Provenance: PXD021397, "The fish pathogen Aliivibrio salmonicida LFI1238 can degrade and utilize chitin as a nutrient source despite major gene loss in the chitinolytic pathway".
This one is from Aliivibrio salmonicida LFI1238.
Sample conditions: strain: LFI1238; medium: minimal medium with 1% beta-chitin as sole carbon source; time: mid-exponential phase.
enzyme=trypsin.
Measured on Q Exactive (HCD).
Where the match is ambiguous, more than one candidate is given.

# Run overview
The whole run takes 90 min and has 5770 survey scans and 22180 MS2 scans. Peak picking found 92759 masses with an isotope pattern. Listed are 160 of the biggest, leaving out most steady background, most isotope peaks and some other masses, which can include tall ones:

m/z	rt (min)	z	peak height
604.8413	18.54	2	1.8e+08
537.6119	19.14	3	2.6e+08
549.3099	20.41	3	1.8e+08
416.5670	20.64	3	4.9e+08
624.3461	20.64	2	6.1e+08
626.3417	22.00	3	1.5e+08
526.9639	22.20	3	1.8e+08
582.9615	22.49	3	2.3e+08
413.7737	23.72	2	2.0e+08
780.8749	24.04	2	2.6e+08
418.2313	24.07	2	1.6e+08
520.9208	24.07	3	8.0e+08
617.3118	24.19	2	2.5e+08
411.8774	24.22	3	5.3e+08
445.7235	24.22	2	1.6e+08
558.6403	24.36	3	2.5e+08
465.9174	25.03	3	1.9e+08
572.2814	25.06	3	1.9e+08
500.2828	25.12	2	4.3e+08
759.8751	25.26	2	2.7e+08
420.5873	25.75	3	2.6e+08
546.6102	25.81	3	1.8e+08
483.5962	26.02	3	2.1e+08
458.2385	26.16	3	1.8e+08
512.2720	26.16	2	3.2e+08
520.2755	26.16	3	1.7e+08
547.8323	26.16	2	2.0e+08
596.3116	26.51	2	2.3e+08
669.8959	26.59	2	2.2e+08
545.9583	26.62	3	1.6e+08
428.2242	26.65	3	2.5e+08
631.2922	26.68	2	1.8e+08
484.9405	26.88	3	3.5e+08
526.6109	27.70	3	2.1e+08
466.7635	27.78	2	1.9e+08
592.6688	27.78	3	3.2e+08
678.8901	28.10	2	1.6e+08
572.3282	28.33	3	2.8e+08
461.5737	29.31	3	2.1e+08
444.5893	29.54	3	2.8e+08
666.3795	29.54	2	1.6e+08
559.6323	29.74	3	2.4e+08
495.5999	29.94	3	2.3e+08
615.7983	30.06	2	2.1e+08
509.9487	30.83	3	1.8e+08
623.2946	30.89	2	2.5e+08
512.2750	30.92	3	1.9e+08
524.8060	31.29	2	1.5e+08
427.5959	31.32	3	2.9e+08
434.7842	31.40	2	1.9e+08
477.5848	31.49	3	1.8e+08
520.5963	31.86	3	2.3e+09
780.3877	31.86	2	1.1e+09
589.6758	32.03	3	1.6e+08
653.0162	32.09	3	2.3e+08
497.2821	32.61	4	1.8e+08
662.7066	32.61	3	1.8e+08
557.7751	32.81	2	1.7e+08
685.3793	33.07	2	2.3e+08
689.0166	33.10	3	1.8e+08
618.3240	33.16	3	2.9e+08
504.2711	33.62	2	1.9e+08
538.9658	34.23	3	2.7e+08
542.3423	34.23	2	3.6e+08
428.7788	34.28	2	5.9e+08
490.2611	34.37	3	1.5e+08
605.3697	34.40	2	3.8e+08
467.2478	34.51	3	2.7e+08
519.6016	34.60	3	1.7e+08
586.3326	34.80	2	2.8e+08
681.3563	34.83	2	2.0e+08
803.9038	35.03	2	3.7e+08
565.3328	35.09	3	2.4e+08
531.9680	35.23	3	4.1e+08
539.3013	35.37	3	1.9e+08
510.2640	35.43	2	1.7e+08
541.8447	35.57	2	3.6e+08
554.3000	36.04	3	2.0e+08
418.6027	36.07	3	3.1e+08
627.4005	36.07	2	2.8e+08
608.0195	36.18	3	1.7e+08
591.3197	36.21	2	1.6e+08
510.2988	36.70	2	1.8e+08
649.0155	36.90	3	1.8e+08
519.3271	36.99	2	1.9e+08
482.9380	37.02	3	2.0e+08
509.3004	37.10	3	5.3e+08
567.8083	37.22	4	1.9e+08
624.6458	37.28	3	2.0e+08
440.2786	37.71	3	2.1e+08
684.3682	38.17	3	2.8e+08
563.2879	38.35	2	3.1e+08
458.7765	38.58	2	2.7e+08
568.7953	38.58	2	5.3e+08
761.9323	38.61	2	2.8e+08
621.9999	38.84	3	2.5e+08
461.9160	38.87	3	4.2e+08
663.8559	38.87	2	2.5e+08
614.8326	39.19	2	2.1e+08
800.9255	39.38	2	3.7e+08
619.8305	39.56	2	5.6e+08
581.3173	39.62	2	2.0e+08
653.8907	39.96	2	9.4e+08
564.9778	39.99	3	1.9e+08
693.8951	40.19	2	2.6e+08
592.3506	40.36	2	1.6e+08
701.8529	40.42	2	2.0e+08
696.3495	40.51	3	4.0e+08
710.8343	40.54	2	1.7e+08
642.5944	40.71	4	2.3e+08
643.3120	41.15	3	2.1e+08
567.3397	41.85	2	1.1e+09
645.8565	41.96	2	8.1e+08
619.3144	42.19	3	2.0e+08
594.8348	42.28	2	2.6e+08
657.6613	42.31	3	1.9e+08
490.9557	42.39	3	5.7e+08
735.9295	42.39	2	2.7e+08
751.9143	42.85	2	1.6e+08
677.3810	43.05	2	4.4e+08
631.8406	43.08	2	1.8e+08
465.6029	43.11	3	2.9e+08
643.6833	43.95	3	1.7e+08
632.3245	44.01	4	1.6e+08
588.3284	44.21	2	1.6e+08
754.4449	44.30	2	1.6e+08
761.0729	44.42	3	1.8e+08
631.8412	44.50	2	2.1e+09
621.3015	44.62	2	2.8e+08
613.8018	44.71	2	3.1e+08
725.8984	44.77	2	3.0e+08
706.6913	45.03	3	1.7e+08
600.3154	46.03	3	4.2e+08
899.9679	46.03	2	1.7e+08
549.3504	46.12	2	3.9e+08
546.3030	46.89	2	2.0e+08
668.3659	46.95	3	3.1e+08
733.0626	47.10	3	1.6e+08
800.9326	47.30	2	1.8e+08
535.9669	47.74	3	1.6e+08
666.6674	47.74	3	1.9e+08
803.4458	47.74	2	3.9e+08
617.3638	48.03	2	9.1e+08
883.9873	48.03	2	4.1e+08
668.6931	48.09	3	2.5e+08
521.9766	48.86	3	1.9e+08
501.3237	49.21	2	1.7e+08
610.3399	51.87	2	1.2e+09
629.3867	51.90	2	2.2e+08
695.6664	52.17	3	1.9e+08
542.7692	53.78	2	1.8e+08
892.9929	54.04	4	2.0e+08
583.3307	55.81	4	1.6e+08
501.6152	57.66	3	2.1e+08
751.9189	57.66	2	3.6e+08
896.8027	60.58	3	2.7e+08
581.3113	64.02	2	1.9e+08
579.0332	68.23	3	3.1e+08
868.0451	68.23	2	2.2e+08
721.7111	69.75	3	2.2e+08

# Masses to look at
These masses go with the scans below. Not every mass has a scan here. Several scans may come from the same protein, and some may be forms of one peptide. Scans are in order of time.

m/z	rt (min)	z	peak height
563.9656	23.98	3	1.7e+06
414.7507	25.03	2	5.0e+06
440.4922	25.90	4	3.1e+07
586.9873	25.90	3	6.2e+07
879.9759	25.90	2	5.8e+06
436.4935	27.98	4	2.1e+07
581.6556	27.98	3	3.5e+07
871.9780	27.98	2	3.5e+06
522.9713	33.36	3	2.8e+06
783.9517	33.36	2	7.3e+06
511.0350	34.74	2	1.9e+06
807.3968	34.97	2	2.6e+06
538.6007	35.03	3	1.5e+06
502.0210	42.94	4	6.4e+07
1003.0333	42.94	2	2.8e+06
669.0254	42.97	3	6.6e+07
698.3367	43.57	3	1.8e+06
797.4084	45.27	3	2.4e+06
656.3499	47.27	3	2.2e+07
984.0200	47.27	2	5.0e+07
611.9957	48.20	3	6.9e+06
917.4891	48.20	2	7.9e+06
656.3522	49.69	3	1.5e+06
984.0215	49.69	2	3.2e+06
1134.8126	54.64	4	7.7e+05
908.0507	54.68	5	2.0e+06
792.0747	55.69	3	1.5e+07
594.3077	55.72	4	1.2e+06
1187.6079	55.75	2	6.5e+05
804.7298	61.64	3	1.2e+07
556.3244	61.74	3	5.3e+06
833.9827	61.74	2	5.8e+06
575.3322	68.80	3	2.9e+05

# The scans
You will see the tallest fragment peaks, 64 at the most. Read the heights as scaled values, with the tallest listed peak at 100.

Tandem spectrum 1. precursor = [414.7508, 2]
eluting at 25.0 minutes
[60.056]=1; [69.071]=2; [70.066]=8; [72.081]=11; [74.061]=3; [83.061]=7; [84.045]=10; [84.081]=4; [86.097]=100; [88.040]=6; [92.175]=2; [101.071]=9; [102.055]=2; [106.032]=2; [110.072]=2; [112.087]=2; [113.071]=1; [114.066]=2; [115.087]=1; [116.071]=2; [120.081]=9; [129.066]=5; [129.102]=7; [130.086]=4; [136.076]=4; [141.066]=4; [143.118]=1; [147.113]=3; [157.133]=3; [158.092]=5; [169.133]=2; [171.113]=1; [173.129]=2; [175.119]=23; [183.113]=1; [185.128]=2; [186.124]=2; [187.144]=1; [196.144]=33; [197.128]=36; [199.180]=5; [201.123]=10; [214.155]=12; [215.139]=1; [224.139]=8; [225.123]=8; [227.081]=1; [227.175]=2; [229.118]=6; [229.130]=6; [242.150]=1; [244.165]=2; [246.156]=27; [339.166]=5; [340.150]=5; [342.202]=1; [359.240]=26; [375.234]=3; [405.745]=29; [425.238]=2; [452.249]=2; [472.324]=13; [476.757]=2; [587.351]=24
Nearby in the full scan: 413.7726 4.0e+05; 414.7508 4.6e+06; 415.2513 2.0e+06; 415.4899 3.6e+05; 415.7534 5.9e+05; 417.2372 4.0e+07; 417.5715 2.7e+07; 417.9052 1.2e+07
Peptide: QLDLIAR, moderate; alternatively QLDILAR, very low
I/L variants: identical fragment masses.
Source protein: 1-(5-phosphoribosyl)-5-[(5-phosphoribosylamino)methylideneamino] imidazole-4-carboxamide isomerase (hisA, B6EJ92)
Peak labels, assuming the first: [(175.12, "y1 +R"), (246.16, "y2 +A"), (359.24, "y3 +I"), (472.32, "y4 +L"), (587.35, "y5 +D"), (242.15, "b2 +QL"), (158.09, "y1-NH3"), (229.13, "y2-NH3"), (224.14, "b2-H2O"), (225.12, "b2-NH3"), (339.17, "b3-H2O"), (340.15, "b3-NH3"), (452.25, "b4-H2O"), (101.07, "a1"), (214.16, "a2"), (405.75, "precursor-H2O^2+"), (157.13, "internal IA-CO"), (185.13, "internal IA"), (199.18, "internal LI-CO"), (201.12, "internal LD-CO"), (227.18, "internal LI"), (229.12, "internal LD"), (342.20, "internal LDL"), (84.05, "immonium Q-NH3"), (86.10, "immonium L/I"), (88.04, "immonium D"), (112.09, "immonium R-NH3")]

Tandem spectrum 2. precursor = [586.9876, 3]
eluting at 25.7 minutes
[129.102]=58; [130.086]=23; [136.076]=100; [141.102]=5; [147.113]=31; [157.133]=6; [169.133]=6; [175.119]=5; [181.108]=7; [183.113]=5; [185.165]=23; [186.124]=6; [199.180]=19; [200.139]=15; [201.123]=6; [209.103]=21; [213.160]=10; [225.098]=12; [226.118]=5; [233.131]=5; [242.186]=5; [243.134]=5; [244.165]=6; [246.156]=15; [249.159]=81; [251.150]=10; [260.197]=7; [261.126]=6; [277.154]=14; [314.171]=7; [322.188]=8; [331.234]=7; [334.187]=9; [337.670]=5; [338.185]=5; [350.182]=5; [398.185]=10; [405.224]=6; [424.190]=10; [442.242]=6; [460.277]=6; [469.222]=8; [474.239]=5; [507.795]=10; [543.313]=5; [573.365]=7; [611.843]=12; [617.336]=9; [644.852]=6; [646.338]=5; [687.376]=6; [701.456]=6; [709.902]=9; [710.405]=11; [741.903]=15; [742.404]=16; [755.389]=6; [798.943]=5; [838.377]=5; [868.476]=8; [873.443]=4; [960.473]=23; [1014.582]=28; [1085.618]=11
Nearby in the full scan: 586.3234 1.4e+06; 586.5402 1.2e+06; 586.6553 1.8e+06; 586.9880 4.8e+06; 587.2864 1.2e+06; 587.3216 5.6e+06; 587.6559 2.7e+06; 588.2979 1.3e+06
Peptide: YIM(+15.99)LHAPTDKLEAIK, very high
Source protein: ATP phosphoribosyltransferase (hisG, B6EJ87)
Peak labels: [(147.11, "y1 +K"), (260.20, "y2 +I"), (331.23, "y3 +A"), (460.28, "y4 +E"), (573.37, "y5 +L"), (701.46, "y6 +K"), (1014.58, "y9 +PTD"), (507.80, "y9^2+"), (1085.62, "y10 +A"), (543.31, "y10^2+"), (611.84, "y11^2+ +H"), (741.90, "y13^2+ +M(+15.99)L"), (277.15, "b2 +YI"), (424.19, "b3 +M(+15.99)"), (337.67, "b5^2+ +LH"), (129.10, "y1-H2O"), (130.09, "y1-NH3"), (242.19, "y2-H2O"), (709.90, "y13-CH4SO^2+"), (249.16, "a2"), (181.11, "internal HA-CO"), (209.10, "internal HA"), (233.13, "internal IM(+15.99)-CO"), (243.13, "internal LE"), (251.15, "internal LH"), (261.13, "internal IM(+15.99)"), (314.17, "internal LEA"), (322.19, "internal LHA"), (398.19, "internal M(+15.99)LH"), (469.22, "internal M(+15.99)LHA"), (136.08, "immonium Y"), (710.41, "y13-CH4SO^2+ M+1"), (742.40, "y13^2+ M+1")]

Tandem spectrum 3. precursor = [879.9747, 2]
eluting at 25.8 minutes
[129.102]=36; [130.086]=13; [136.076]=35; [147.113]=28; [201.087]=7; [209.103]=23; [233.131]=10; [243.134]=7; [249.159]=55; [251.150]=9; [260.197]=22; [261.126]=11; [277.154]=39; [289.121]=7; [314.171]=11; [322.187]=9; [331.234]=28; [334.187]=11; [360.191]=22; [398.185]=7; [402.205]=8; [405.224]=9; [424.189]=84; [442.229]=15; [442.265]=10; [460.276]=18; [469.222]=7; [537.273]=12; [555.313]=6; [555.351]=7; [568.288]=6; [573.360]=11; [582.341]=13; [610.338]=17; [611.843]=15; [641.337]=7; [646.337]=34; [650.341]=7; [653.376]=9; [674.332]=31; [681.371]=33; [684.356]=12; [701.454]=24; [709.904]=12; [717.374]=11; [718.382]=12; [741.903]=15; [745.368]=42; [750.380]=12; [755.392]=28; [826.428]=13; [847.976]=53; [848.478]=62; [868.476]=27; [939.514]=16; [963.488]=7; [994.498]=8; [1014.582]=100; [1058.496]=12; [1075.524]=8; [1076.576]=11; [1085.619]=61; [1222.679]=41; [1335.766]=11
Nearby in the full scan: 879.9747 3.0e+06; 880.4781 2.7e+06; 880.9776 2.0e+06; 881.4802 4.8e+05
The same neutral mass as scan 2, in a different charge state and at about the same time. Recurring here: that scan's y3, y4, y5, y6, y9, y10, y11^2+ and y13^2+.
Peptide: YIM(+15.99)LHAPTDKLEAIK, very high
Source protein: ATP phosphoribosyltransferase (hisG, B6EJ87)
Peak labels: [(147.11, "y1 +K"), (260.20, "y2 +I"), (331.23, "y3 +A"), (460.28, "y4 +E"), (573.36, "y5 +L"), (701.45, "y6 +K"), (1014.58, "y9 +PTD"), (1085.62, "y10 +A"), (1222.68, "y11 +H"), (611.84, "y11^2+"), (1335.77, "y12 +L"), (741.90, "y13^2+ +M(+15.99)"), (277.15, "b2 +YI"), (424.19, "b3 +M(+15.99)"), (537.27, "b4 +L"), (674.33, "b5 +H"), (745.37, "b6 +A"), (1058.50, "b9 +PTD"), (650.34, "b11^2+ +KL"), (750.38, "b13^2+ +EA"), (129.10, "y1-H2O"), (130.09, "y1-NH3"), (442.27, "y4-H2O"), (555.35, "y5-H2O"), (709.90, "y13-CH4SO^2+"), (360.19, "b3-CH4SO"), (610.34, "b5-CH4SO"), (681.37, "b6-CH4SO"), (994.50, "b9-CH4SO"), (641.34, "b11-H2O^2+"), (249.16, "a2"), (646.34, "a5"), (717.37, "a6"), (847.98, "precursor-CH4SO^2+"), (201.09, "internal EA"), (209.10, "internal HA"), (233.13, "internal IM(+15.99)-CO"), (243.13, "internal LE"), (251.15, "internal LH"), (261.13, "internal IM(+15.99)"), (314.17, "internal LEA"), (322.19, "internal LHA"), (398.19, "internal M(+15.99)LH"), (442.23, "internal PTDK"), (469.22, "internal M(+15.99)LHA"), (555.31, "internal PTDKL"), (684.36, "internal PTDKLE"), (136.08, "immonium Y"), (848.48, "precursor-CH4SO^2+ M+1")]

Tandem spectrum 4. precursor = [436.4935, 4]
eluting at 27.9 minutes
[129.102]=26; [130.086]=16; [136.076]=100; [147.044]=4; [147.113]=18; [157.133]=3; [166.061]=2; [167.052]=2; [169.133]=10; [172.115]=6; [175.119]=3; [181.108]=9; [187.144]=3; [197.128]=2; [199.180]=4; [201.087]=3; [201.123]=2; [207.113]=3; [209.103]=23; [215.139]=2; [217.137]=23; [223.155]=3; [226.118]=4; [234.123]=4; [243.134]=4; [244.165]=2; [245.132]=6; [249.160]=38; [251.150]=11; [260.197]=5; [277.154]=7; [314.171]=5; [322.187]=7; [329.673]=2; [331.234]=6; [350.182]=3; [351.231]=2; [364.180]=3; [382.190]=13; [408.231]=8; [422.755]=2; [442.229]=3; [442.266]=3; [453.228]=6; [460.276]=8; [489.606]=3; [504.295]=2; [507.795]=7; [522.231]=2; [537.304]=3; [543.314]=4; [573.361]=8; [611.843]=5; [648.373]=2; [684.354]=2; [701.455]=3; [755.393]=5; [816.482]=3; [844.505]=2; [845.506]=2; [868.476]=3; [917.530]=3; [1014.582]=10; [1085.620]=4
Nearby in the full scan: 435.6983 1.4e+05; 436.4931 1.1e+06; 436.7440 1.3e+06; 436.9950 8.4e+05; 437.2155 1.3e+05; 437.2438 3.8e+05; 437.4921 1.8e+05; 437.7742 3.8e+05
Compared with scan 3, the neutral mass is about 15.99 Da lighter. Shared peaks include scan 3's y2, y3, y4, y5, y6, y9, y10 and y11^2+.
Peptide: YIMLHAPTDKLEAIK, very high
Source protein: ATP phosphoribosyltransferase (hisG, B6EJ87)
Peak labels: [(147.11, "y1 +K"), (260.20, "y2 +I"), (331.23, "y3 +A"), (460.28, "y4 +E"), (573.36, "y5 +L"), (701.46, "y6 +K"), (351.23, "y6^2+"), (816.48, "y7 +D"), (917.53, "y8 +T"), (1014.58, "y9 +P"), (507.80, "y9^2+"), (1085.62, "y10 +A"), (543.31, "y10^2+"), (611.84, "y11^2+ +H"), (408.23, "y11^3+"), (489.61, "y13^3+ +ML"), (277.15, "b2 +YI"), (329.67, "b5^2+ +MLH"), (129.10, "y1-H2O"), (130.09, "y1-NH3"), (442.27, "y4-H2O"), (249.16, "a2"), (181.11, "internal HA-CO"), (201.09, "internal EA"), (209.10, "internal HA"), (215.14, "internal LE-CO"), (217.14, "internal IM-CO"), (223.16, "internal LH-CO"), (243.13, "internal LE"), (245.13, "internal IM"), (251.15, "internal LH"), (314.17, "internal LEA"), (322.19, "internal LHA"), (382.19, "internal MLH"), (442.23, "internal PTDK"), (453.23, "internal MLHA"), (684.35, "internal PTDKLE"), (136.08, "immonium Y")]

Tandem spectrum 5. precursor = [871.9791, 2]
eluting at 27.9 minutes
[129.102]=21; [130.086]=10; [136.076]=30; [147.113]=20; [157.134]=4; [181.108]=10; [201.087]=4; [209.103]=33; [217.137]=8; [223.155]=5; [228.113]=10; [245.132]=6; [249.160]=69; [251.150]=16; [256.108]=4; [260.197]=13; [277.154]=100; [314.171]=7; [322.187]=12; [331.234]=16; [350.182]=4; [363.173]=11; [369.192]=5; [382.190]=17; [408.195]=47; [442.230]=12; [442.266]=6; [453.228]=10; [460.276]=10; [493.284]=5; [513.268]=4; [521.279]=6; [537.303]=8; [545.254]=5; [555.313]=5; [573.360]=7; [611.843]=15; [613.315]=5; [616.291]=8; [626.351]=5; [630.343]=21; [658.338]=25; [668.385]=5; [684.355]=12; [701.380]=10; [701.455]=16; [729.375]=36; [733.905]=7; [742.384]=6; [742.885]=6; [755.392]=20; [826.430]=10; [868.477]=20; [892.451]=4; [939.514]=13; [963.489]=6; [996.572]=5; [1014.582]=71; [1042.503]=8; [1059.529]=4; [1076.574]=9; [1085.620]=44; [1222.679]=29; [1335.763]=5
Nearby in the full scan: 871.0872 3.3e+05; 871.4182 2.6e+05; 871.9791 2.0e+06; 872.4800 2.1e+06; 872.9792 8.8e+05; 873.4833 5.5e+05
The same neutral mass as scan 4, at another charge and at about the same time. The peaks in common include that scan's y2, y3, y4, y5, y6, y9, y10 and y11^2+.
Peptide: YIMLHAPTDKLEAIK, very high
Source protein: ATP phosphoribosyltransferase (hisG, B6EJ87)
Peak labels: [(147.11, "y1 +K"), (260.20, "y2 +I"), (331.23, "y3 +A"), (460.28, "y4 +E"), (573.36, "y5 +L"), (701.46, "y6 +K"), (1014.58, "y9 +PTD"), (1085.62, "y10 +A"), (1222.68, "y11 +H"), (611.84, "y11^2+"), (1335.76, "y12 +L"), (668.39, "y12^2+"), (733.91, "y13^2+ +M"), (277.15, "b2 +YI"), (408.20, "b3 +M"), (521.28, "b4 +L"), (658.34, "b5 +H"), (729.38, "b6 +A"), (826.43, "b7 +P"), (1042.50, "b9 +TD"), (742.38, "b13^2+"), (129.10, "y1-H2O"), (130.09, "y1-NH3"), (442.27, "y4-H2O"), (996.57, "y9-H2O"), (249.16, "a2"), (493.28, "a4"), (630.34, "a5"), (701.38, "a6"), (181.11, "internal HA-CO"), (201.09, "internal EA"), (209.10, "internal HA"), (217.14, "internal IM-CO"), (223.16, "internal LH-CO"), (245.13, "internal IM"), (251.15, "internal LH"), (314.17, "internal LEA"), (322.19, "internal LHA"), (382.19, "internal MLH"), (442.23, "internal PTDK"), (453.23, "internal MLHA"), (555.31, "internal PTDKL"), (684.36, "internal PTDKLE"), (136.08, "immonium Y"), (742.89, "b13^2+ M+1")]

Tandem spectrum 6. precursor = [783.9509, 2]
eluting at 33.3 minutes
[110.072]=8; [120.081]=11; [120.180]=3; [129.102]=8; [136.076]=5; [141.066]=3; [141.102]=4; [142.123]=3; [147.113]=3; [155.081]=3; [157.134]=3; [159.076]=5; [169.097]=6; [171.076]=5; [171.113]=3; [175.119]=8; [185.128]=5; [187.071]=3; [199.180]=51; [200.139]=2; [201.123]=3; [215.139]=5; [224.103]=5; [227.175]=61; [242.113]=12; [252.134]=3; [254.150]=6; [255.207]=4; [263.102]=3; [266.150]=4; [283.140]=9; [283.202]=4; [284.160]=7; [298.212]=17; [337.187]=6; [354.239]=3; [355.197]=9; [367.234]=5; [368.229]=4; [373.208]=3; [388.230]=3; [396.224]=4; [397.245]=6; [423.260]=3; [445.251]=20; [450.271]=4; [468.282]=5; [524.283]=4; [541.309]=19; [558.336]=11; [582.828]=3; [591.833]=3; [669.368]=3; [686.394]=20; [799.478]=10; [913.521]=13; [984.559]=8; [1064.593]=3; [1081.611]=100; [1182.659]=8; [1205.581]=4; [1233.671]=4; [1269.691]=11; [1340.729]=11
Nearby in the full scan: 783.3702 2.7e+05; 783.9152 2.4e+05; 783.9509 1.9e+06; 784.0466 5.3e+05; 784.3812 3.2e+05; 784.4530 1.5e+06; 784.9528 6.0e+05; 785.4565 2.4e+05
Peptide: LLASTPANIQIGGGVR, very high
Source protein: 1-(5-phosphoribosyl)-5-[(5-phosphoribosylamino)methylideneamino] imidazole-4-carboxamide isomerase (hisA, B6EJ92)
Peak labels: [(175.12, "y1 +R"), (388.23, "y4 +GGV"), (445.25, "y5 +G"), (558.34, "y6 +I"), (686.39, "y7 +Q"), (799.48, "y8 +I"), (913.52, "y9 +N"), (984.56, "y10 +A"), (1081.61, "y11 +P"), (541.31, "y11^2+"), (1182.66, "y12 +T"), (591.83, "y12^2+"), (1269.69, "y13 +S"), (1340.73, "y14 +A"), (227.18, "b2 +LL"), (298.21, "b3 +A"), (669.37, "y7-NH3"), (1064.59, "y11-NH3"), (582.83, "y12-H2O^2+"), (367.23, "b4-H2O"), (468.28, "b5-H2O"), (199.18, "a2"), (141.07, "internal AS-H2O"), (141.10, "internal PA-CO"), (157.13, "internal LA-CO"), (159.08, "internal AS"), (169.10, "internal PA"), (171.11, "internal IG"), (185.13, "internal LA"), (283.14, "internal PAN"), (373.21, "internal LAST"), (396.22, "internal PANI"), (524.28, "internal PANIQ")]

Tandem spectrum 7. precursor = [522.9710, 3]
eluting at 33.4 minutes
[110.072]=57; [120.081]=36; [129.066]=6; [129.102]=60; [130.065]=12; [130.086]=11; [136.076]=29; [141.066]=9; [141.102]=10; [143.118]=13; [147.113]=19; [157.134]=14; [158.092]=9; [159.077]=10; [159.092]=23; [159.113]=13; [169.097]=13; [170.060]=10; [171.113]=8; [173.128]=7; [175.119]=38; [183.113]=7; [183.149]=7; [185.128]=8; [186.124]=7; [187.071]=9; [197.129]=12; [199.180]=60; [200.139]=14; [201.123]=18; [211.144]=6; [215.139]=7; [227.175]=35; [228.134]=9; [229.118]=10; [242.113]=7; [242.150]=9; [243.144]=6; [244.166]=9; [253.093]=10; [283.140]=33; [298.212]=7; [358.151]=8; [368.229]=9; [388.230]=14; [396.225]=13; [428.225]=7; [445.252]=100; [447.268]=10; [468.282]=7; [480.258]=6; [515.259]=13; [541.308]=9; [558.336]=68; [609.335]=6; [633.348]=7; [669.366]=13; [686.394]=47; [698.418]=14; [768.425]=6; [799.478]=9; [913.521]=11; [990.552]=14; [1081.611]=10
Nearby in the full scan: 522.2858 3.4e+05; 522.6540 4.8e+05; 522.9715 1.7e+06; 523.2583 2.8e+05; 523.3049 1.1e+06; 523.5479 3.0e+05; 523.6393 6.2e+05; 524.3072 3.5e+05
Same neutral mass as scan 6, in a different charge state and at about the same time. Recurring here: that scan's y4, y5, y6, y7, y8, y9, y11 and y11^2+.
Peptide: LLASTPANIQIGGGVR, very high
Source protein: 1-(5-phosphoribosyl)-5-[(5-phosphoribosylamino)methylideneamino] imidazole-4-carboxamide isomerase (hisA, B6EJ92)
Peak labels: [(175.12, "y1 +R"), (388.23, "y4 +GGV"), (445.25, "y5 +G"), (558.34, "y6 +I"), (686.39, "y7 +Q"), (799.48, "y8 +I"), (913.52, "y9 +N"), (1081.61, "y11 +PA"), (541.31, "y11^2+"), (227.18, "b2 +LL"), (298.21, "b3 +A"), (768.43, "b8"), (158.09, "y1-NH3"), (428.23, "y5-NH3"), (669.37, "y7-NH3"), (468.28, "b5-H2O"), (199.18, "a2"), (141.07, "internal AS-H2O"), (141.10, "internal PA-CO"), (143.12, "internal IG-CO"), (157.13, "internal LA-CO"), (159.08, "internal AS"), (169.10, "internal PA"), (171.11, "internal IG"), (185.13, "internal LA"), (200.14, "internal NI-CO"), (228.13, "internal NI"), (242.15, "internal IQ"), (283.14, "internal PAN"), (396.23, "internal PANI")]

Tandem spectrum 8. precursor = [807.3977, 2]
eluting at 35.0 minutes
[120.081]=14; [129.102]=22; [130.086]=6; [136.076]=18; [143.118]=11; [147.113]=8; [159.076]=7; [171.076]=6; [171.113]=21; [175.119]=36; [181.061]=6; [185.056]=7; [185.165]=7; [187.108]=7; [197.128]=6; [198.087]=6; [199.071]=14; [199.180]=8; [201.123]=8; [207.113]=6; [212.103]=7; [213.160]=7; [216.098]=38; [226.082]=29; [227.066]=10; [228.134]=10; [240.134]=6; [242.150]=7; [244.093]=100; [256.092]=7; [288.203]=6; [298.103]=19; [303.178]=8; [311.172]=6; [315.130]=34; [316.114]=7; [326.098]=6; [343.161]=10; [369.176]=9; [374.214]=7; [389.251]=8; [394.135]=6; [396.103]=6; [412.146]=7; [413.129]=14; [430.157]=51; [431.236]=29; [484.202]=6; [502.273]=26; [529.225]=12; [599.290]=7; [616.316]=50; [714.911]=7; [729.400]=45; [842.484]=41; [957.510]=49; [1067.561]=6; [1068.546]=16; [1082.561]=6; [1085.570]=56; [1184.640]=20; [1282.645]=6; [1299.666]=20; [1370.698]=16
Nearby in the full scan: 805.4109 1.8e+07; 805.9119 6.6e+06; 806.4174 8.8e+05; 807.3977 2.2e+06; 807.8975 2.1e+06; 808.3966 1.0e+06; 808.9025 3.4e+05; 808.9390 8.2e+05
Peptide: NEADVQDLLNAGAQR, very high
Source protein: 1-(5-phosphoribosyl)-5-[(5-phosphoribosylamino)methylideneamino] imidazole-4-carboxamide isomerase (hisA, B6EJ92)
Peak labels: [(175.12, "y1 +R"), (303.18, "y2 +Q"), (374.21, "y3 +A"), (431.24, "y4 +G"), (502.27, "y5 +A"), (616.32, "y6 +N"), (729.40, "y7 +L"), (842.48, "y8 +L"), (957.51, "y9 +D"), (1085.57, "y10 +Q"), (1184.64, "y11 +V"), (1299.67, "y12 +D"), (1370.70, "y13 +A"), (244.09, "b2 +NE"), (315.13, "b3 +A"), (430.16, "b4 +D"), (529.23, "b5 +V"), (599.29, "y6-NH3"), (1067.56, "y10-H2O"), (1068.55, "y10-NH3"), (1282.65, "y12-NH3"), (226.08, "b2-H2O"), (227.07, "b2-NH3"), (298.10, "b3-NH3"), (412.15, "b4-H2O"), (413.13, "b4-NH3"), (216.10, "a2"), (228.13, "internal VQ"), (316.11, "internal EAD"), (343.16, "internal DVQ")]

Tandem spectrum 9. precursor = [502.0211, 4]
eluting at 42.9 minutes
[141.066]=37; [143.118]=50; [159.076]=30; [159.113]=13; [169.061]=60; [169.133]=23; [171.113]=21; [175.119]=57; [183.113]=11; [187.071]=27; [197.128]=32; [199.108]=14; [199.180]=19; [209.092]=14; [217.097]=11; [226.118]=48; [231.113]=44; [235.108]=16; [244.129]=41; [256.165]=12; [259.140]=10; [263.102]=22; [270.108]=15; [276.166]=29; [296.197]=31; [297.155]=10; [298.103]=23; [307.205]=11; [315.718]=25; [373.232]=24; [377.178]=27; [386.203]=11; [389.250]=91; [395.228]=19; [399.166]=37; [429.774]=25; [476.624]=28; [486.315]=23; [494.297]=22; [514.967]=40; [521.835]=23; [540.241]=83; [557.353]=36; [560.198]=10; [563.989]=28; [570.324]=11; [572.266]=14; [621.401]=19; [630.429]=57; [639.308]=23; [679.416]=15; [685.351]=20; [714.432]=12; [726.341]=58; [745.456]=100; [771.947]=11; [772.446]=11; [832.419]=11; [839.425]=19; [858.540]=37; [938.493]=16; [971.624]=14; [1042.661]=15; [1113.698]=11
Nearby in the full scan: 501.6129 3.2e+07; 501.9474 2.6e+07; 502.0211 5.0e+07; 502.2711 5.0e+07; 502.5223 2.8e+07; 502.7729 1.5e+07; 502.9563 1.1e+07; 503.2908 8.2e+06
Peptide: EGEFDADKAALIDKLLTR, very high
Source protein: ATP phosphoribosyltransferase (hisG, B6EJ87)
Peak labels: [(175.12, "y1 +R"), (276.17, "y2 +T"), (389.25, "y3 +L"), (630.43, "y5 +KL"), (315.72, "y5^2+"), (745.46, "y6 +D"), (373.23, "y6^2+"), (858.54, "y7 +I"), (429.77, "y7^2+"), (971.62, "y8 +L"), (486.32, "y8^2+"), (1042.66, "y9 +A"), (521.84, "y9^2+"), (1113.70, "y10 +A"), (557.35, "y10^2+"), (621.40, "y11^2+ +K"), (714.43, "y13^2+ +AD"), (476.62, "y13^3+"), (771.95, "y14^2+ +D"), (514.97, "y14^3+"), (563.99, "y15^3+ +F"), (187.07, "b2 +EG"), (259.14, "y2-NH3"), (307.21, "y5-NH3^2+"), (169.06, "b2-H2O"), (298.10, "b3-H2O"), (560.20, "b5-H2O"), (159.08, "a2"), (235.11, "internal FD-CO"), (244.13, "internal DK"), (256.17, "internal AAL"), (263.10, "internal FD"), (386.20, "internal ADKA"), (772.45, "y14^2+ M+1")]
Probably co-isolated: GLPTPVVISVYSDR, charge 3, m/z 501.61; its peaks: b2 171.11, y3 377.18, y4 540.24, y5 639.31, y6 726.34, y7 839.43, y8 938.49

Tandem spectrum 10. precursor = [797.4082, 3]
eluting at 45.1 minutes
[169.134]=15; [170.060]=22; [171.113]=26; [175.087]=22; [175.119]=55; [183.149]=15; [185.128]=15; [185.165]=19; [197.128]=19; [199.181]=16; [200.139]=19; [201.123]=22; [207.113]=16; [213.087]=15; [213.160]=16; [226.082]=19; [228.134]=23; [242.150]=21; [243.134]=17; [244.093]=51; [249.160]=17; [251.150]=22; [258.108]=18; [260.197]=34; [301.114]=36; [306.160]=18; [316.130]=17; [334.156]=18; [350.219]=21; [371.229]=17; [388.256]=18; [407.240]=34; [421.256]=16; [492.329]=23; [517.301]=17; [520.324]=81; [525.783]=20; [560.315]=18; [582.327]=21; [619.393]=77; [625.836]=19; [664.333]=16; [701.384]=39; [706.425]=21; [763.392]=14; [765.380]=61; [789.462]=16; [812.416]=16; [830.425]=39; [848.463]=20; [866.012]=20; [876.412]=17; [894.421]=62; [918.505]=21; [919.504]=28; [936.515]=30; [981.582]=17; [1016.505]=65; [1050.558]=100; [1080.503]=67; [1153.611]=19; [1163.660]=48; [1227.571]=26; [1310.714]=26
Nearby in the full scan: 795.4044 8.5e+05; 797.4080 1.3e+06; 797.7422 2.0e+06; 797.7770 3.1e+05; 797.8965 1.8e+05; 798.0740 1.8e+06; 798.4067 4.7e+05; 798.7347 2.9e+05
Peptide: VAVHLVSTENLFWETM(+15.99)EQLK, very high
Source protein: ATP phosphoribosyltransferase (hisG, B6EJ87)
Peak labels: [(260.20, "y2 +LK"), (388.26, "y3 +Q"), (517.30, "y4 +E"), (664.33, "y5 +M(+15.99)"), (765.38, "y6 +T"), (894.42, "y7 +E"), (1080.50, "y8 +W"), (1227.57, "y9 +F"), (171.11, "b2 +VA"), (407.24, "b4 +VH"), (520.32, "b5 +L"), (619.39, "b6 +V"), (706.43, "b7 +S"), (936.52, "b9 +TE"), (1050.56, "b10 +N"), (525.78, "b10^2+"), (582.33, "b11^2+ +L"), (1310.71, "b12 +F"), (371.23, "y3-NH3"), (701.38, "y6-CH4SO"), (830.43, "y7-CH4SO"), (876.41, "y7-H2O"), (1016.51, "y8-CH4SO"), (789.46, "b8-H2O"), (918.51, "b9-H2O"), (492.33, "a5"), (185.17, "internal LV-CO"), (200.14, "internal NL-CO"), (213.16, "internal LV"), (226.08, "internal EN-H2O"), (228.13, "internal NL"), (242.15, "internal QL"), (244.09, "internal EN"), (251.15, "internal HL"), (258.11, "internal EQ"), (306.16, "internal FW-CO"), (316.13, "internal WE"), (334.16, "internal FW"), (350.22, "internal VHL"), (421.26, "internal AVHL")]

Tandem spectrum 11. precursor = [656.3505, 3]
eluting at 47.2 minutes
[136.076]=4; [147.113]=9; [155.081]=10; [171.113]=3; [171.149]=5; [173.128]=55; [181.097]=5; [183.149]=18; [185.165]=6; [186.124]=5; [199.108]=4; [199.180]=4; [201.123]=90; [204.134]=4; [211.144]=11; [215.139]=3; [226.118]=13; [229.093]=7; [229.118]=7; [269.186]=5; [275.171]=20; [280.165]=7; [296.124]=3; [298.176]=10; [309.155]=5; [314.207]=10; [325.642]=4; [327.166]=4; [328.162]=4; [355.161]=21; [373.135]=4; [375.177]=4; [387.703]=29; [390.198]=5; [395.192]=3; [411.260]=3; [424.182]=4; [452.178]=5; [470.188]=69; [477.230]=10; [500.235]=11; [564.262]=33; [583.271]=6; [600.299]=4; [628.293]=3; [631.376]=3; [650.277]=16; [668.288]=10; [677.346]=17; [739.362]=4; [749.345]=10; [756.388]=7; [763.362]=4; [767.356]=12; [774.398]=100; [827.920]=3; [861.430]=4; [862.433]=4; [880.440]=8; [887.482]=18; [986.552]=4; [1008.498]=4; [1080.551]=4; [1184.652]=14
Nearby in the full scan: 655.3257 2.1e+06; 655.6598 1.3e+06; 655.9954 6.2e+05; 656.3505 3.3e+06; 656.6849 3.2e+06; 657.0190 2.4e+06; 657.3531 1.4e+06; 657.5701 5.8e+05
Peptide: SLLPGAEDPTVLPLSSDGAK, very high
Source protein: ATP phosphoribosyltransferase (hisG, B6EJ87)
Peak labels: [(147.11, "y1 +K"), (275.17, "y3 +GA"), (390.20, "y4 +D"), (477.23, "y5 +S"), (564.26, "y6 +S"), (677.35, "y7 +L"), (774.40, "y8 +P"), (387.70, "y8^2+"), (887.48, "y9 +L"), (986.55, "y10 +V"), (1184.65, "y12 +PT"), (201.12, "b2 +SL"), (314.21, "b3 +L"), (411.26, "b4 +P"), (880.44, "b9"), (1080.55, "b11 +TV"), (756.39, "y8-H2O"), (862.43, "b9-H2O"), (173.13, "a2"), (155.08, "internal PG"), (171.11, "internal PT-CO"), (181.10, "internal PT-H2O"), (183.15, "internal LP-CO"), (199.11, "internal PT"), (211.14, "internal LP"), (226.12, "internal PGA"), (280.17, "internal PTV-H2O"), (298.18, "internal PTV"), (355.16, "internal PGAE"), (373.14, "internal GAED"), (470.19, "internal PGAED"), (500.24, "internal PLSSD")]

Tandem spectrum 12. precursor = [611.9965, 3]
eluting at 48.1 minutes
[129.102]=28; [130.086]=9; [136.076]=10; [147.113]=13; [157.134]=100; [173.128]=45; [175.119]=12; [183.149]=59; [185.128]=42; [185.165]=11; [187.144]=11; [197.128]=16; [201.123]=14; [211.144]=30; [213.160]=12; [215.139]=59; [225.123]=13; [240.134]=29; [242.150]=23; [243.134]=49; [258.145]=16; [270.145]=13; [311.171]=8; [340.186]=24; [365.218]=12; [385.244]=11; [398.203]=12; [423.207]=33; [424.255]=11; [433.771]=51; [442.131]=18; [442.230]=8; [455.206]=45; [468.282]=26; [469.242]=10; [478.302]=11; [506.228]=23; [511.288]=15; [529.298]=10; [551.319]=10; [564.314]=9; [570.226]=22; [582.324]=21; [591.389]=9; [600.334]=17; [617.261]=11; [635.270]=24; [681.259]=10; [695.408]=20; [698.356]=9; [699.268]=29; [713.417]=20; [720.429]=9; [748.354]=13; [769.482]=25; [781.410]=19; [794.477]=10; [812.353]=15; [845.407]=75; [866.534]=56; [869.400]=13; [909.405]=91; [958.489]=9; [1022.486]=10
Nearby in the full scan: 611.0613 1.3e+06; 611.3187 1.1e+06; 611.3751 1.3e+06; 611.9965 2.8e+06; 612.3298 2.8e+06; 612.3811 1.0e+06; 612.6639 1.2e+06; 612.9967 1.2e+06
Peptide: ALGASSILVLPIEKM(+15.99)M(+15.99)E, very high
Source protein: ATP phosphoribosyltransferase (hisG, B6EJ87)
Peak labels: [(442.13, "y3 +M(+15.99)M(+15.99)E"), (570.23, "y4 +K"), (699.27, "y5 +E"), (812.35, "y6 +I"), (909.41, "y7 +P"), (455.21, "y7^2+"), (1022.49, "y8 +L"), (185.13, "b2 +AL"), (242.15, "b3 +G"), (600.33, "b7"), (713.42, "b8 +L"), (506.23, "y4-CH4SO"), (635.27, "y5-CH4SO"), (681.26, "y5-H2O"), (748.35, "y6-CH4SO"), (845.41, "y7-CH4SO"), (423.21, "y7-CH4SO^2+"), (958.49, "y8-CH4SO"), (469.24, "b6-H2O"), (582.32, "b7-H2O"), (695.41, "b8-H2O"), (794.48, "b9-H2O"), (157.13, "a2"), (340.19, "internal PIE"), (468.28, "internal PIEK")]

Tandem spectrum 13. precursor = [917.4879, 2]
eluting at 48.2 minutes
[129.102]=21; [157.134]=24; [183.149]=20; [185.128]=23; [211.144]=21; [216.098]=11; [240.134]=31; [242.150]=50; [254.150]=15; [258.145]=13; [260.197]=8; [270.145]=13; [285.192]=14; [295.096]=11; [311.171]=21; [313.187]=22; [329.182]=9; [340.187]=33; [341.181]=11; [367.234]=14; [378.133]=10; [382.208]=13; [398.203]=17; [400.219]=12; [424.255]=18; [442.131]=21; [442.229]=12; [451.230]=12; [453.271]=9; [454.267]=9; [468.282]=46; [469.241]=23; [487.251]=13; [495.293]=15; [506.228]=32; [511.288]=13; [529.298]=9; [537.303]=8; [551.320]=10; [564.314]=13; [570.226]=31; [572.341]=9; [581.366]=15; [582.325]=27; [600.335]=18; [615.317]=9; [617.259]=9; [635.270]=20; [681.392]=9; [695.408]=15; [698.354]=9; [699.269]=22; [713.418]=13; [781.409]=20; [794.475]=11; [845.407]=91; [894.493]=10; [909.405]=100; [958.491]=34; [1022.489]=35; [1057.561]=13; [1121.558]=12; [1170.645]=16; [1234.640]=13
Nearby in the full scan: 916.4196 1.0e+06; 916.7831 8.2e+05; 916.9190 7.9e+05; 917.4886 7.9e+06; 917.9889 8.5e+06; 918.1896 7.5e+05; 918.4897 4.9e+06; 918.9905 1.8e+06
The same neutral mass as scan 12, at another charge and at about the same time. Recurring here: that scan's b3, b7, b8, y3, y4, y5, y7 and y8.
Peptide: ALGASSILVLPIEKM(+15.99)M(+15.99)E, very high
Source protein: ATP phosphoribosyltransferase (hisG, B6EJ87)
Peak labels: [(295.10, "y2 +M(+15.99)E"), (442.13, "y3 +M(+15.99)"), (570.23, "y4 +K"), (699.27, "y5 +E"), (909.41, "y7 +PI"), (1022.49, "y8 +L"), (1121.56, "y9 +V"), (1234.64, "y10 +L"), (185.13, "b2 +AL"), (242.15, "b3 +G"), (313.19, "b4 +A"), (400.22, "b5 +S"), (487.25, "b6 +S"), (600.34, "b7 +I"), (713.42, "b8 +L"), (378.13, "y3-CH4SO"), (506.23, "y4-CH4SO"), (635.27, "y5-CH4SO"), (845.41, "y7-CH4SO"), (958.49, "y8-CH4SO"), (1057.56, "y9-CH4SO"), (1170.65, "y10-CH4SO"), (382.21, "b5-H2O"), (469.24, "b6-H2O"), (582.33, "b7-H2O"), (695.41, "b8-H2O"), (794.48, "b9-H2O"), (157.13, "a2"), (285.19, "a4"), (572.34, "a7"), (183.15, "internal LP-CO"), (211.14, "internal LP"), (216.10, "internal GAS"), (240.13, "internal EK-H2O"), (258.15, "internal EK"), (329.18, "internal LGAS"), (340.19, "internal PIE"), (453.27, "internal LPIE"), (468.28, "internal PIEK"), (615.32, "internal PIEKM(+15.99)")]

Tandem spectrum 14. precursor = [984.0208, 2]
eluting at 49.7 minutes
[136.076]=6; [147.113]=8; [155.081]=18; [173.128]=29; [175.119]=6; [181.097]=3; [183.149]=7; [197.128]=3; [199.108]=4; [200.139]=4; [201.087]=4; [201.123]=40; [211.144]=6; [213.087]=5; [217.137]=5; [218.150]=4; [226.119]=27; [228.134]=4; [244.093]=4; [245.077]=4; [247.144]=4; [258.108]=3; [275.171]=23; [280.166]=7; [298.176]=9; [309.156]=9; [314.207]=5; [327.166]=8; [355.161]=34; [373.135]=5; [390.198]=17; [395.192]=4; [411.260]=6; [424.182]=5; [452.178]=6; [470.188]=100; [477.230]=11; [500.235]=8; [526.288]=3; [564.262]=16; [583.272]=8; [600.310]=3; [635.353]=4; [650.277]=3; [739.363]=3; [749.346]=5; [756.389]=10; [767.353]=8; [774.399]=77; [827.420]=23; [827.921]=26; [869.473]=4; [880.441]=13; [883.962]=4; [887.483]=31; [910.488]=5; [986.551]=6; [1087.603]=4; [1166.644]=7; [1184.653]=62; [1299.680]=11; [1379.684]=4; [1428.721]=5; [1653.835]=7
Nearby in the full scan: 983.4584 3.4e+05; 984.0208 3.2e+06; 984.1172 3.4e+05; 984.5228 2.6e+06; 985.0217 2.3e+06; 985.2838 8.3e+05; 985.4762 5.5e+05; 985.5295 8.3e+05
The same neutral mass as scan 11, at another charge, but 3 min later. The peaks in common include that scan's y3, y4, y5, y6, y8, y9, y10 and y12.
Peptide: SLLPGAEDPTVLPLSSDGAK, very high
Source protein: ATP phosphoribosyltransferase (hisG, B6EJ87)
Peak labels: [(147.11, "y1 +K"), (218.15, "y2 +A"), (275.17, "y3 +G"), (390.20, "y4 +D"), (477.23, "y5 +S"), (564.26, "y6 +S"), (774.40, "y8 +PL"), (887.48, "y9 +L"), (986.55, "y10 +V"), (1087.60, "y11 +T"), (1184.65, "y12 +P"), (1299.68, "y13 +D"), (1428.72, "y14 +E"), (1653.84, "y17 +PGA"), (827.42, "y17^2+"), (883.96, "y18^2+ +L"), (201.12, "b2 +SL"), (314.21, "b3 +L"), (411.26, "b4 +P"), (880.44, "b9"), (200.14, "y2-H2O"), (756.39, "y8-H2O"), (869.47, "y9-H2O"), (1166.64, "y12-H2O"), (173.13, "a2"), (155.08, "internal PG"), (181.10, "internal PT-H2O"), (183.15, "internal LP-CO"), (199.11, "internal PT"), (201.09, "internal AE"), (211.14, "internal LP"), (213.09, "internal DP"), (226.12, "internal PGA"), (244.09, "internal DGA"), (245.08, "internal ED"), (258.11, "internal GAE"), (280.17, "internal PTV-H2O"), (298.18, "internal PTV"), (355.16, "internal PGAE"), (373.14, "internal GAED"), (470.19, "internal PGAED"), (500.24, "internal PLSSD"), (827.92, "y17^2+ M+1")]

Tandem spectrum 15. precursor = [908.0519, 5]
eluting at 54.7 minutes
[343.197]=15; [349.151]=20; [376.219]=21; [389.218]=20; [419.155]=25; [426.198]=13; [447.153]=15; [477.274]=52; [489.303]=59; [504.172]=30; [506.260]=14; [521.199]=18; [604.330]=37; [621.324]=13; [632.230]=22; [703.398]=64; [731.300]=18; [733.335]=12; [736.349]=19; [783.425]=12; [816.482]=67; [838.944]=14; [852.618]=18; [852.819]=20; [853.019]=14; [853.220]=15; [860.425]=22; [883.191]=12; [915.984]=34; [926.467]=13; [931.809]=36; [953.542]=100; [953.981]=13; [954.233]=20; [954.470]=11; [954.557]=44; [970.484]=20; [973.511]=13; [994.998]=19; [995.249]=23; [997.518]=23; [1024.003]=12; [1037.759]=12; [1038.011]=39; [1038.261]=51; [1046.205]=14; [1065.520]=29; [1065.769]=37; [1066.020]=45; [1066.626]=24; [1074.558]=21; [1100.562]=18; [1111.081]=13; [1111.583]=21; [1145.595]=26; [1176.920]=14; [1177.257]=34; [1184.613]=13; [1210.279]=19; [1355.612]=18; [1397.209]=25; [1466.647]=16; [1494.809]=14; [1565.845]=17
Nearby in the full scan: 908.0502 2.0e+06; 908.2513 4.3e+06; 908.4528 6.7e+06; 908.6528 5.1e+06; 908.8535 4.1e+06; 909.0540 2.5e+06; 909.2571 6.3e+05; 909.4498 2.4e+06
Peptide: LFQGDYGQVTEYKVDPAEQFNLYHQAGANWLHLVDLTGAK, high
Source protein: 1-(5-phosphoribosyl)-5-[(5-phosphoribosylamino)methylideneamino] imidazole-4-carboxamide isomerase (hisA, B6EJ92)
Peak labels: [(376.22, "y4"), (489.30, "y5 +L"), (604.33, "y6 +D"), (703.40, "y7 +V"), (816.48, "y8 +L"), (953.54, "y9 +H"), (477.27, "y9^2+"), (1066.63, "y10 +L"), (1494.81, "y14"), (1565.85, "y15 +A"), (783.43, "y15^2+"), (915.98, "y17^2+ +HQ"), (997.52, "y18^2+ +Y"), (1111.08, "y20^2+ +NL"), (1184.61, "y21^2+ +F"), (1397.21, "y25^2+"), (931.81, "y25^3+"), (1176.92, "y31^3+"), (389.22, "b3 +LFQ"), (343.20, "y7-H2O^2+"), (838.94, "y16-NH3^2+"), (349.15, "internal YGQ"), (426.20, "internal PAEQ"), (506.26, "internal YKVD"), (1111.58, "y20^2+ M+1"), (1177.26, "y31^3+ M+1")]

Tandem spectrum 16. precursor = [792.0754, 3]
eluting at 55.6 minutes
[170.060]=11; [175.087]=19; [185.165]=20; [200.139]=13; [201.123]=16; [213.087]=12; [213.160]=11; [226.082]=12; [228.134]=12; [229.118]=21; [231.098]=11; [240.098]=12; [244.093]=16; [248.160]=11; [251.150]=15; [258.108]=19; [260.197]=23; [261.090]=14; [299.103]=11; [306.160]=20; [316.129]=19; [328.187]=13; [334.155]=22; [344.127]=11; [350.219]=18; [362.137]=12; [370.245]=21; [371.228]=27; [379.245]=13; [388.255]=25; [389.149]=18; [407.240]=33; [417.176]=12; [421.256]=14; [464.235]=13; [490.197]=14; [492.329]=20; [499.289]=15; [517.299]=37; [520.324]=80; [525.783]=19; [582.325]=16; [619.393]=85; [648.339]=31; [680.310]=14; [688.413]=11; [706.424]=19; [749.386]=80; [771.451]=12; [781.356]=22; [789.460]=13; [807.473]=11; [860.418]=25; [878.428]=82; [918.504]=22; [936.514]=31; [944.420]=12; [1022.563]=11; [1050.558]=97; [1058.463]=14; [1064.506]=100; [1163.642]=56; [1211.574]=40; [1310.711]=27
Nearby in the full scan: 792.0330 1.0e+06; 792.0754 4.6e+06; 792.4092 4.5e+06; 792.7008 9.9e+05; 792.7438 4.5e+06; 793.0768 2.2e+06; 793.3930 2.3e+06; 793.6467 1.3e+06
Compared with scan 10, this peptide measures about 16.00 Da lighter. Shared peaks include scan 10's b9, b10, b10^2+, b11^2+, b12, y2, y3 and y4. Moved by the same mass: that scan's y5 to 648.34, y6 to 749.39, y7 to 878.43, y8 to 1064.51, y9 to 1211.57.
Peptide: VAVHLVSTENLFWETMEQLK, very high
Source protein: ATP phosphoribosyltransferase (hisG, B6EJ87)
Peak labels: [(260.20, "y2 +LK"), (388.26, "y3 +Q"), (517.30, "y4 +E"), (648.34, "y5 +M"), (749.39, "y6 +T"), (878.43, "y7 +E"), (1064.51, "y8 +W"), (1211.57, "y9 +F"), (407.24, "b4"), (520.32, "b5 +L"), (619.39, "b6 +V"), (706.42, "b7 +S"), (807.47, "b8 +T"), (936.51, "b9 +E"), (1050.56, "b10 +N"), (525.78, "b10^2+"), (1163.64, "b11 +L"), (582.33, "b11^2+"), (1310.71, "b12 +F"), (370.25, "y3-H2O"), (371.23, "y3-NH3"), (499.29, "y4-H2O"), (860.42, "y7-H2O"), (688.41, "b7-H2O"), (789.46, "b8-H2O"), (918.50, "b9-H2O"), (379.25, "a4"), (492.33, "a5"), (1022.56, "a10"), (200.14, "internal NL-CO"), (213.09, "internal TE-H2O"), (226.08, "internal EN-H2O"), (228.13, "internal NL"), (231.10, "internal TE"), (240.10, "internal EQ-H2O"), (244.09, "internal EN"), (251.15, "internal HL"), (258.11, "internal EQ"), (261.09, "internal ME"), (306.16, "internal FW-CO"), (316.13, "internal WE"), (334.16, "internal FW"), (344.13, "internal ETM-H2O"), (350.22, "internal VHL"), (362.14, "internal ETM"), (389.15, "internal MEQ"), (417.18, "internal WET"), (421.26, "internal AVHL"), (490.20, "internal TMEQ")]
Probably co-isolated: IVGYFETDFMLNYTTDSETK, charge 3, m/z 792.03; its peaks: b2 213.16, y2 248.16, y4 464.24, y6 680.31, y7 781.36, y8 944.42, y9 1058.46

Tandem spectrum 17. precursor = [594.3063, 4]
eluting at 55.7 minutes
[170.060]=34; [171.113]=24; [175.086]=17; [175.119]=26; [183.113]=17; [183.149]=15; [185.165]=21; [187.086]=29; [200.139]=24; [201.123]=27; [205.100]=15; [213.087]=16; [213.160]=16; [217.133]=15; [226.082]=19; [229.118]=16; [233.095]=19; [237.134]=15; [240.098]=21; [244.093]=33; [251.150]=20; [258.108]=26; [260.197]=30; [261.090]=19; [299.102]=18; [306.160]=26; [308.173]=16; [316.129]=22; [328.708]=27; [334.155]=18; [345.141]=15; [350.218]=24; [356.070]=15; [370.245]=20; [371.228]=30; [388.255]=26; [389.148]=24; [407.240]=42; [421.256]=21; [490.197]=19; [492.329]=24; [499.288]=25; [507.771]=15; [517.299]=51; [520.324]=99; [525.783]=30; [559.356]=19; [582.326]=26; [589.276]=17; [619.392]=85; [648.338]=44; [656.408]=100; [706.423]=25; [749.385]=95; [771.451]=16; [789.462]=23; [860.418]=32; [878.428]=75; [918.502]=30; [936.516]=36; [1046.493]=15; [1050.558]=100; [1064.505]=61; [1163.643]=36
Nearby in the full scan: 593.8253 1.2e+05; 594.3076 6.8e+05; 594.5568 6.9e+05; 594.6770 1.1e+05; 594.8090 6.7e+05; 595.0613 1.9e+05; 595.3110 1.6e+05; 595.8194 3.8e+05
The same neutral mass as scan 16, in a different charge state and at about the same time. Shared peaks include that scan's b11^2+, y2, y3, y4, y5, y6, y7 and y8.
Peptide: VAVHLVSTENLFWETMEQLK, very high
Source protein: ATP phosphoribosyltransferase (hisG, B6EJ87)
Peak labels: [(260.20, "y2 +LK"), (388.26, "y3 +Q"), (517.30, "y4 +E"), (648.34, "y5 +M"), (749.39, "y6 +T"), (878.43, "y7 +E"), (1064.51, "y8 +W"), (171.11, "b2 +VA"), (407.24, "b4 +VH"), (520.32, "b5 +L"), (619.39, "b6 +V"), (706.42, "b7 +S"), (936.52, "b9 +TE"), (1050.56, "b10 +N"), (525.78, "b10^2+"), (1163.64, "b11 +L"), (582.33, "b11^2+"), (370.25, "y3-H2O"), (371.23, "y3-NH3"), (499.29, "y4-H2O"), (860.42, "y7-H2O"), (1046.49, "y8-H2O"), (789.46, "b8-H2O"), (918.50, "b9-H2O"), (492.33, "a5"), (185.17, "internal LV-CO"), (205.10, "internal TM-CO"), (213.16, "internal LV"), (226.08, "internal EN-H2O"), (233.10, "internal TM"), (237.13, "internal VH"), (240.10, "internal EQ-H2O"), (244.09, "internal EN"), (251.15, "internal HL"), (258.11, "internal EQ"), (261.09, "internal ME"), (306.16, "internal FW-CO"), (308.17, "internal AVH"), (316.13, "internal WE"), (334.16, "internal FW"), (345.14, "internal TEN"), (350.22, "internal VHL"), (389.15, "internal MEQ"), (421.26, "internal AVHL"), (490.20, "internal TMEQ")]

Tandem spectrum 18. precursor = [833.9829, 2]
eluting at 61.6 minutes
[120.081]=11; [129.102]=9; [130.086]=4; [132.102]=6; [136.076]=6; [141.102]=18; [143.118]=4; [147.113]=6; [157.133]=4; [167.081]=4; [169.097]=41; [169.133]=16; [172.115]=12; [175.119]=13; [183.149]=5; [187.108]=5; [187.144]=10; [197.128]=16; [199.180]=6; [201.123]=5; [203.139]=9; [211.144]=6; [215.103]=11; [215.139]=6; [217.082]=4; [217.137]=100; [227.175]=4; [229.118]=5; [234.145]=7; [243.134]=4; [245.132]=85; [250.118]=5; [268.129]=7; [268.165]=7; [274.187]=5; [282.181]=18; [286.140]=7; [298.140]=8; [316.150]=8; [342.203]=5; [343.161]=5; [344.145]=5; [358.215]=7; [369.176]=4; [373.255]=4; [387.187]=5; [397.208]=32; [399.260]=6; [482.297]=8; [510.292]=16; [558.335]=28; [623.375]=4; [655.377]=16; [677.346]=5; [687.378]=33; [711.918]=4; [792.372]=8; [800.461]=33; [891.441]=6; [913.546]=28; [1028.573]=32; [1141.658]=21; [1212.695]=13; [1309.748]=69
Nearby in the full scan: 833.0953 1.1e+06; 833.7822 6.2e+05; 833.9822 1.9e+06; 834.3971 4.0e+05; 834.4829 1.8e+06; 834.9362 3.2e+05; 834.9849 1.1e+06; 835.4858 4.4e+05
Peptide: MIIPALDLIEGQVVR, very high
Source protein: 1-(5-phosphoribosyl)-5-[(5-phosphoribosylamino)methylideneamino] imidazole-4-carboxamide isomerase (hisA, B6EJ92)
Peak labels: [(175.12, "y1 +R"), (274.19, "y2 +V"), (373.26, "y3 +V"), (558.34, "y5 +GQ"), (687.38, "y6 +E"), (800.46, "y7 +I"), (913.55, "y8 +L"), (1028.57, "y9 +D"), (1141.66, "y10 +L"), (1212.70, "y11 +A"), (1309.75, "y12 +P"), (655.38, "y12^2+"), (711.92, "y13^2+ +I"), (245.13, "b2 +MI"), (358.22, "b3 +I"), (217.14, "a2"), (141.10, "internal PA-CO"), (169.10, "internal PA"), (183.15, "internal IP-CO"), (199.18, "internal II-CO"), (201.12, "internal LD-CO"), (211.14, "internal IP"), (215.14, "internal IE-CO"), (227.18, "internal II"), (229.12, "internal LD"), (243.13, "internal IE"), (282.18, "internal IPA"), (342.20, "internal LDL"), (397.21, "internal PALD"), (510.29, "internal PALDL"), (623.38, "internal PALDLI")]

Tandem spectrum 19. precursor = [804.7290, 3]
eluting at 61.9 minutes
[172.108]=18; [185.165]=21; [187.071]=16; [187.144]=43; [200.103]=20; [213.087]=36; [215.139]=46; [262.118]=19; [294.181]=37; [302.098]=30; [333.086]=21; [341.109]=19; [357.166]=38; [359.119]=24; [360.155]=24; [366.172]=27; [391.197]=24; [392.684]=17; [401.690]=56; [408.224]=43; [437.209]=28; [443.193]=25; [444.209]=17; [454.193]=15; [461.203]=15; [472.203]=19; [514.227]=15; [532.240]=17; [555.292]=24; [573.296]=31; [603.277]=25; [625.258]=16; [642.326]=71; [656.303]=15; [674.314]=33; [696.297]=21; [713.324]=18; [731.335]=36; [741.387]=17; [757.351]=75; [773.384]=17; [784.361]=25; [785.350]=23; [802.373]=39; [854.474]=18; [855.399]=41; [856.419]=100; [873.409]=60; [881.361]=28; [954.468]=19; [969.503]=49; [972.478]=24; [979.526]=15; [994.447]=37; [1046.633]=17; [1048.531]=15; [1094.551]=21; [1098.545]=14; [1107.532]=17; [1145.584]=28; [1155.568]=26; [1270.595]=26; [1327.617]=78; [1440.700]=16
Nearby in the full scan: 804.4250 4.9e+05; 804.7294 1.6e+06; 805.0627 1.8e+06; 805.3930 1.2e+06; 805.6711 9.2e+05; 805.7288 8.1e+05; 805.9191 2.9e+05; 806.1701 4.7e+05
Peptide: unassigned
Some peaks fit a peptide that may have been co-isolated: NPPQGEEELLLDLLENRIPPGVDEAAYVK, charge 4, m/z 805.42; its peaks: b8 881.36, b9 994.45, y10 1048.53, b10 1107.53, y11 1145.58

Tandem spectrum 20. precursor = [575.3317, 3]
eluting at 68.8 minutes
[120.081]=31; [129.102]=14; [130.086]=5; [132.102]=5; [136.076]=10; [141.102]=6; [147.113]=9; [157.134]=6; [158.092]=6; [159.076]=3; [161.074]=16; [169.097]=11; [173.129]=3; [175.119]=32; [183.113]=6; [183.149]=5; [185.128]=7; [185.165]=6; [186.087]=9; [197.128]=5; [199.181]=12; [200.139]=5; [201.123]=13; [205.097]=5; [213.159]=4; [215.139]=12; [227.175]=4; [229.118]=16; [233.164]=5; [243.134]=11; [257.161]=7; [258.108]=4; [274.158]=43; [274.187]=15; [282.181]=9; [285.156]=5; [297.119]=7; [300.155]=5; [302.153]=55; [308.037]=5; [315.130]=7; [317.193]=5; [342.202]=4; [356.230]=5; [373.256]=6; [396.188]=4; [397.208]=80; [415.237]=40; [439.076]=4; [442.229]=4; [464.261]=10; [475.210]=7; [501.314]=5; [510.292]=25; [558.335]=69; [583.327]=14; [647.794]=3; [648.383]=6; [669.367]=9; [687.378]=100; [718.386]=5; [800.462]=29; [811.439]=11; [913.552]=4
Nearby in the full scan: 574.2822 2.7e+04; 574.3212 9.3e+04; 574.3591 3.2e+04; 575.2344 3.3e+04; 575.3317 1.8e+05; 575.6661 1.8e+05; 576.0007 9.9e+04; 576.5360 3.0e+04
Compared with scan 18, the neutral mass is about 57.02 Da heavier. The peaks in common include scan 18's y1, y2, y3, y5, y6, y7 and y8. Shifted by that mass: that scan's b2 to 302.15, b3 to 415.24.
Peptide: (+57.02)-MIIPALDLIEGQVVR, moderate
Source protein: 1-(5-phosphoribosyl)-5-[(5-phosphoribosylamino)methylideneamino] imidazole-4-carboxamide isomerase (hisA, B6EJ92), if the peptide is right
Peak labels: [(175.12, "y1 +R"), (274.19, "y2 +V"), (373.26, "y3 +V"), (501.31, "y4 +Q"), (558.34, "y5 +G"), (687.38, "y6 +E"), (800.46, "y7 +I"), (913.55, "y8 +L"), (302.15, "b2 +(+57.02)-MI"), (415.24, "b3 +I"), (583.33, "b5 +PA"), (811.44, "b7 +LD"), (158.09, "y1-NH3"), (257.16, "y2-NH3"), (356.23, "y3-NH3"), (669.37, "y6-H2O"), (161.07, "a1"), (274.16, "a2"), (141.10, "internal PA-CO"), (157.13, "internal AL-CO"), (169.10, "internal PA"), (185.13, "internal AL"), (186.09, "internal GQ"), (199.18, "internal II-CO"), (201.12, "internal LD-CO"), (215.14, "internal IE-CO"), (227.18, "internal II"), (229.12, "internal LD"), (243.13, "internal IE"), (282.18, "internal IPA"), (285.16, "internal GQV"), (297.12, "internal EGQ-H2O"), (300.16, "internal ALD"), (315.13, "internal EGQ"), (342.20, "internal LDL"), (397.21, "internal PALD"), (510.29, "internal PALDL")]

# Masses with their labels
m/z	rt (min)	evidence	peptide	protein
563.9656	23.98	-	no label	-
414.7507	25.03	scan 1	QLDLIAR (I or L uncertain)	hisA
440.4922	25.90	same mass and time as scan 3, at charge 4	YIM(+15.99)LHAPTDKLEAIK	hisG
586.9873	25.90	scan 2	YIM(+15.99)LHAPTDKLEAIK	hisG
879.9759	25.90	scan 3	YIM(+15.99)LHAPTDKLEAIK	hisG
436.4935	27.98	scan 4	YIMLHAPTDKLEAIK	hisG
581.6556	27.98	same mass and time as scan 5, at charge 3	YIMLHAPTDKLEAIK	hisG
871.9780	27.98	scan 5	YIMLHAPTDKLEAIK	hisG
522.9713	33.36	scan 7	LLASTPANIQIGGGVR	hisA
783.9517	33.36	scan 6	LLASTPANIQIGGGVR	hisA
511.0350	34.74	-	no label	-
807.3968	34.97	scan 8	NEADVQDLLNAGAQR	hisA
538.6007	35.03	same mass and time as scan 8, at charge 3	NEADVQDLLNAGAQR	hisA
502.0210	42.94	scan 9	EGEFDADKAALIDKLLTR	hisG
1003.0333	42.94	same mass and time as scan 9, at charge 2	EGEFDADKAALIDKLLTR	hisG
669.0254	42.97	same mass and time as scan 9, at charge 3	EGEFDADKAALIDKLLTR	hisG
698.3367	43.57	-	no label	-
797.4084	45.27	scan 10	VAVHLVSTENLFWETM(+15.99)EQLK	hisG
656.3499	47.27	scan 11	SLLPGAEDPTVLPLSSDGAK	hisG
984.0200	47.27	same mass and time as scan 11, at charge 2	SLLPGAEDPTVLPLSSDGAK	hisG
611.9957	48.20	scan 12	ALGASSILVLPIEKM(+15.99)M(+15.99)E	hisG
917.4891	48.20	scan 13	ALGASSILVLPIEKM(+15.99)M(+15.99)E	hisG
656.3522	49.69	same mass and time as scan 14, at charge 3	SLLPGAEDPTVLPLSSDGAK	hisG
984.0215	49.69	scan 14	SLLPGAEDPTVLPLSSDGAK	hisG
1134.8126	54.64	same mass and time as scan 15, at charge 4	LFQGDYGQVTEYKVDPAEQFNLYHQAGANWLHLVDLTGAK	hisA
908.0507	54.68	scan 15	LFQGDYGQVTEYKVDPAEQFNLYHQAGANWLHLVDLTGAK	hisA
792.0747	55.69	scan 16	VAVHLVSTENLFWETMEQLK	hisG
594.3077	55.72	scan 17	VAVHLVSTENLFWETMEQLK	hisG
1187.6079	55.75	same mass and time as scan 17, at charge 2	VAVHLVSTENLFWETMEQLK	hisG
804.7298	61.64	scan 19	no label	-
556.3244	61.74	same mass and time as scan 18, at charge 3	MIIPALDLIEGQVVR	hisA
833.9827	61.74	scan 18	MIIPALDLIEGQVVR	hisA
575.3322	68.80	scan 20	(+57.02)-MIIPALDLIEGQVVR (uncertain)	hisA, if the peptide is right

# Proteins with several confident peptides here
- Scans 1, 6, 7, 8, 15 and 18: 5 peptides of 1-(5-phosphoribosyl)-5-[(5-phosphoribosylamino)methylideneamino] imidazole-4-carboxamide isomerase (hisA, B6EJ92). These scans cover residues 1-55 and 61-98 of its 245 residues. Scan 20 may belong here too.
- Scans 2, 3, 4, 5, 9, 10, 11, 12, 13, 14, 16 and 17: 5 peptides of ATP phosphoribosyltransferase (hisG, B6EJ87). These scans cover residues 198-215 and 227-298 of its 298 residues.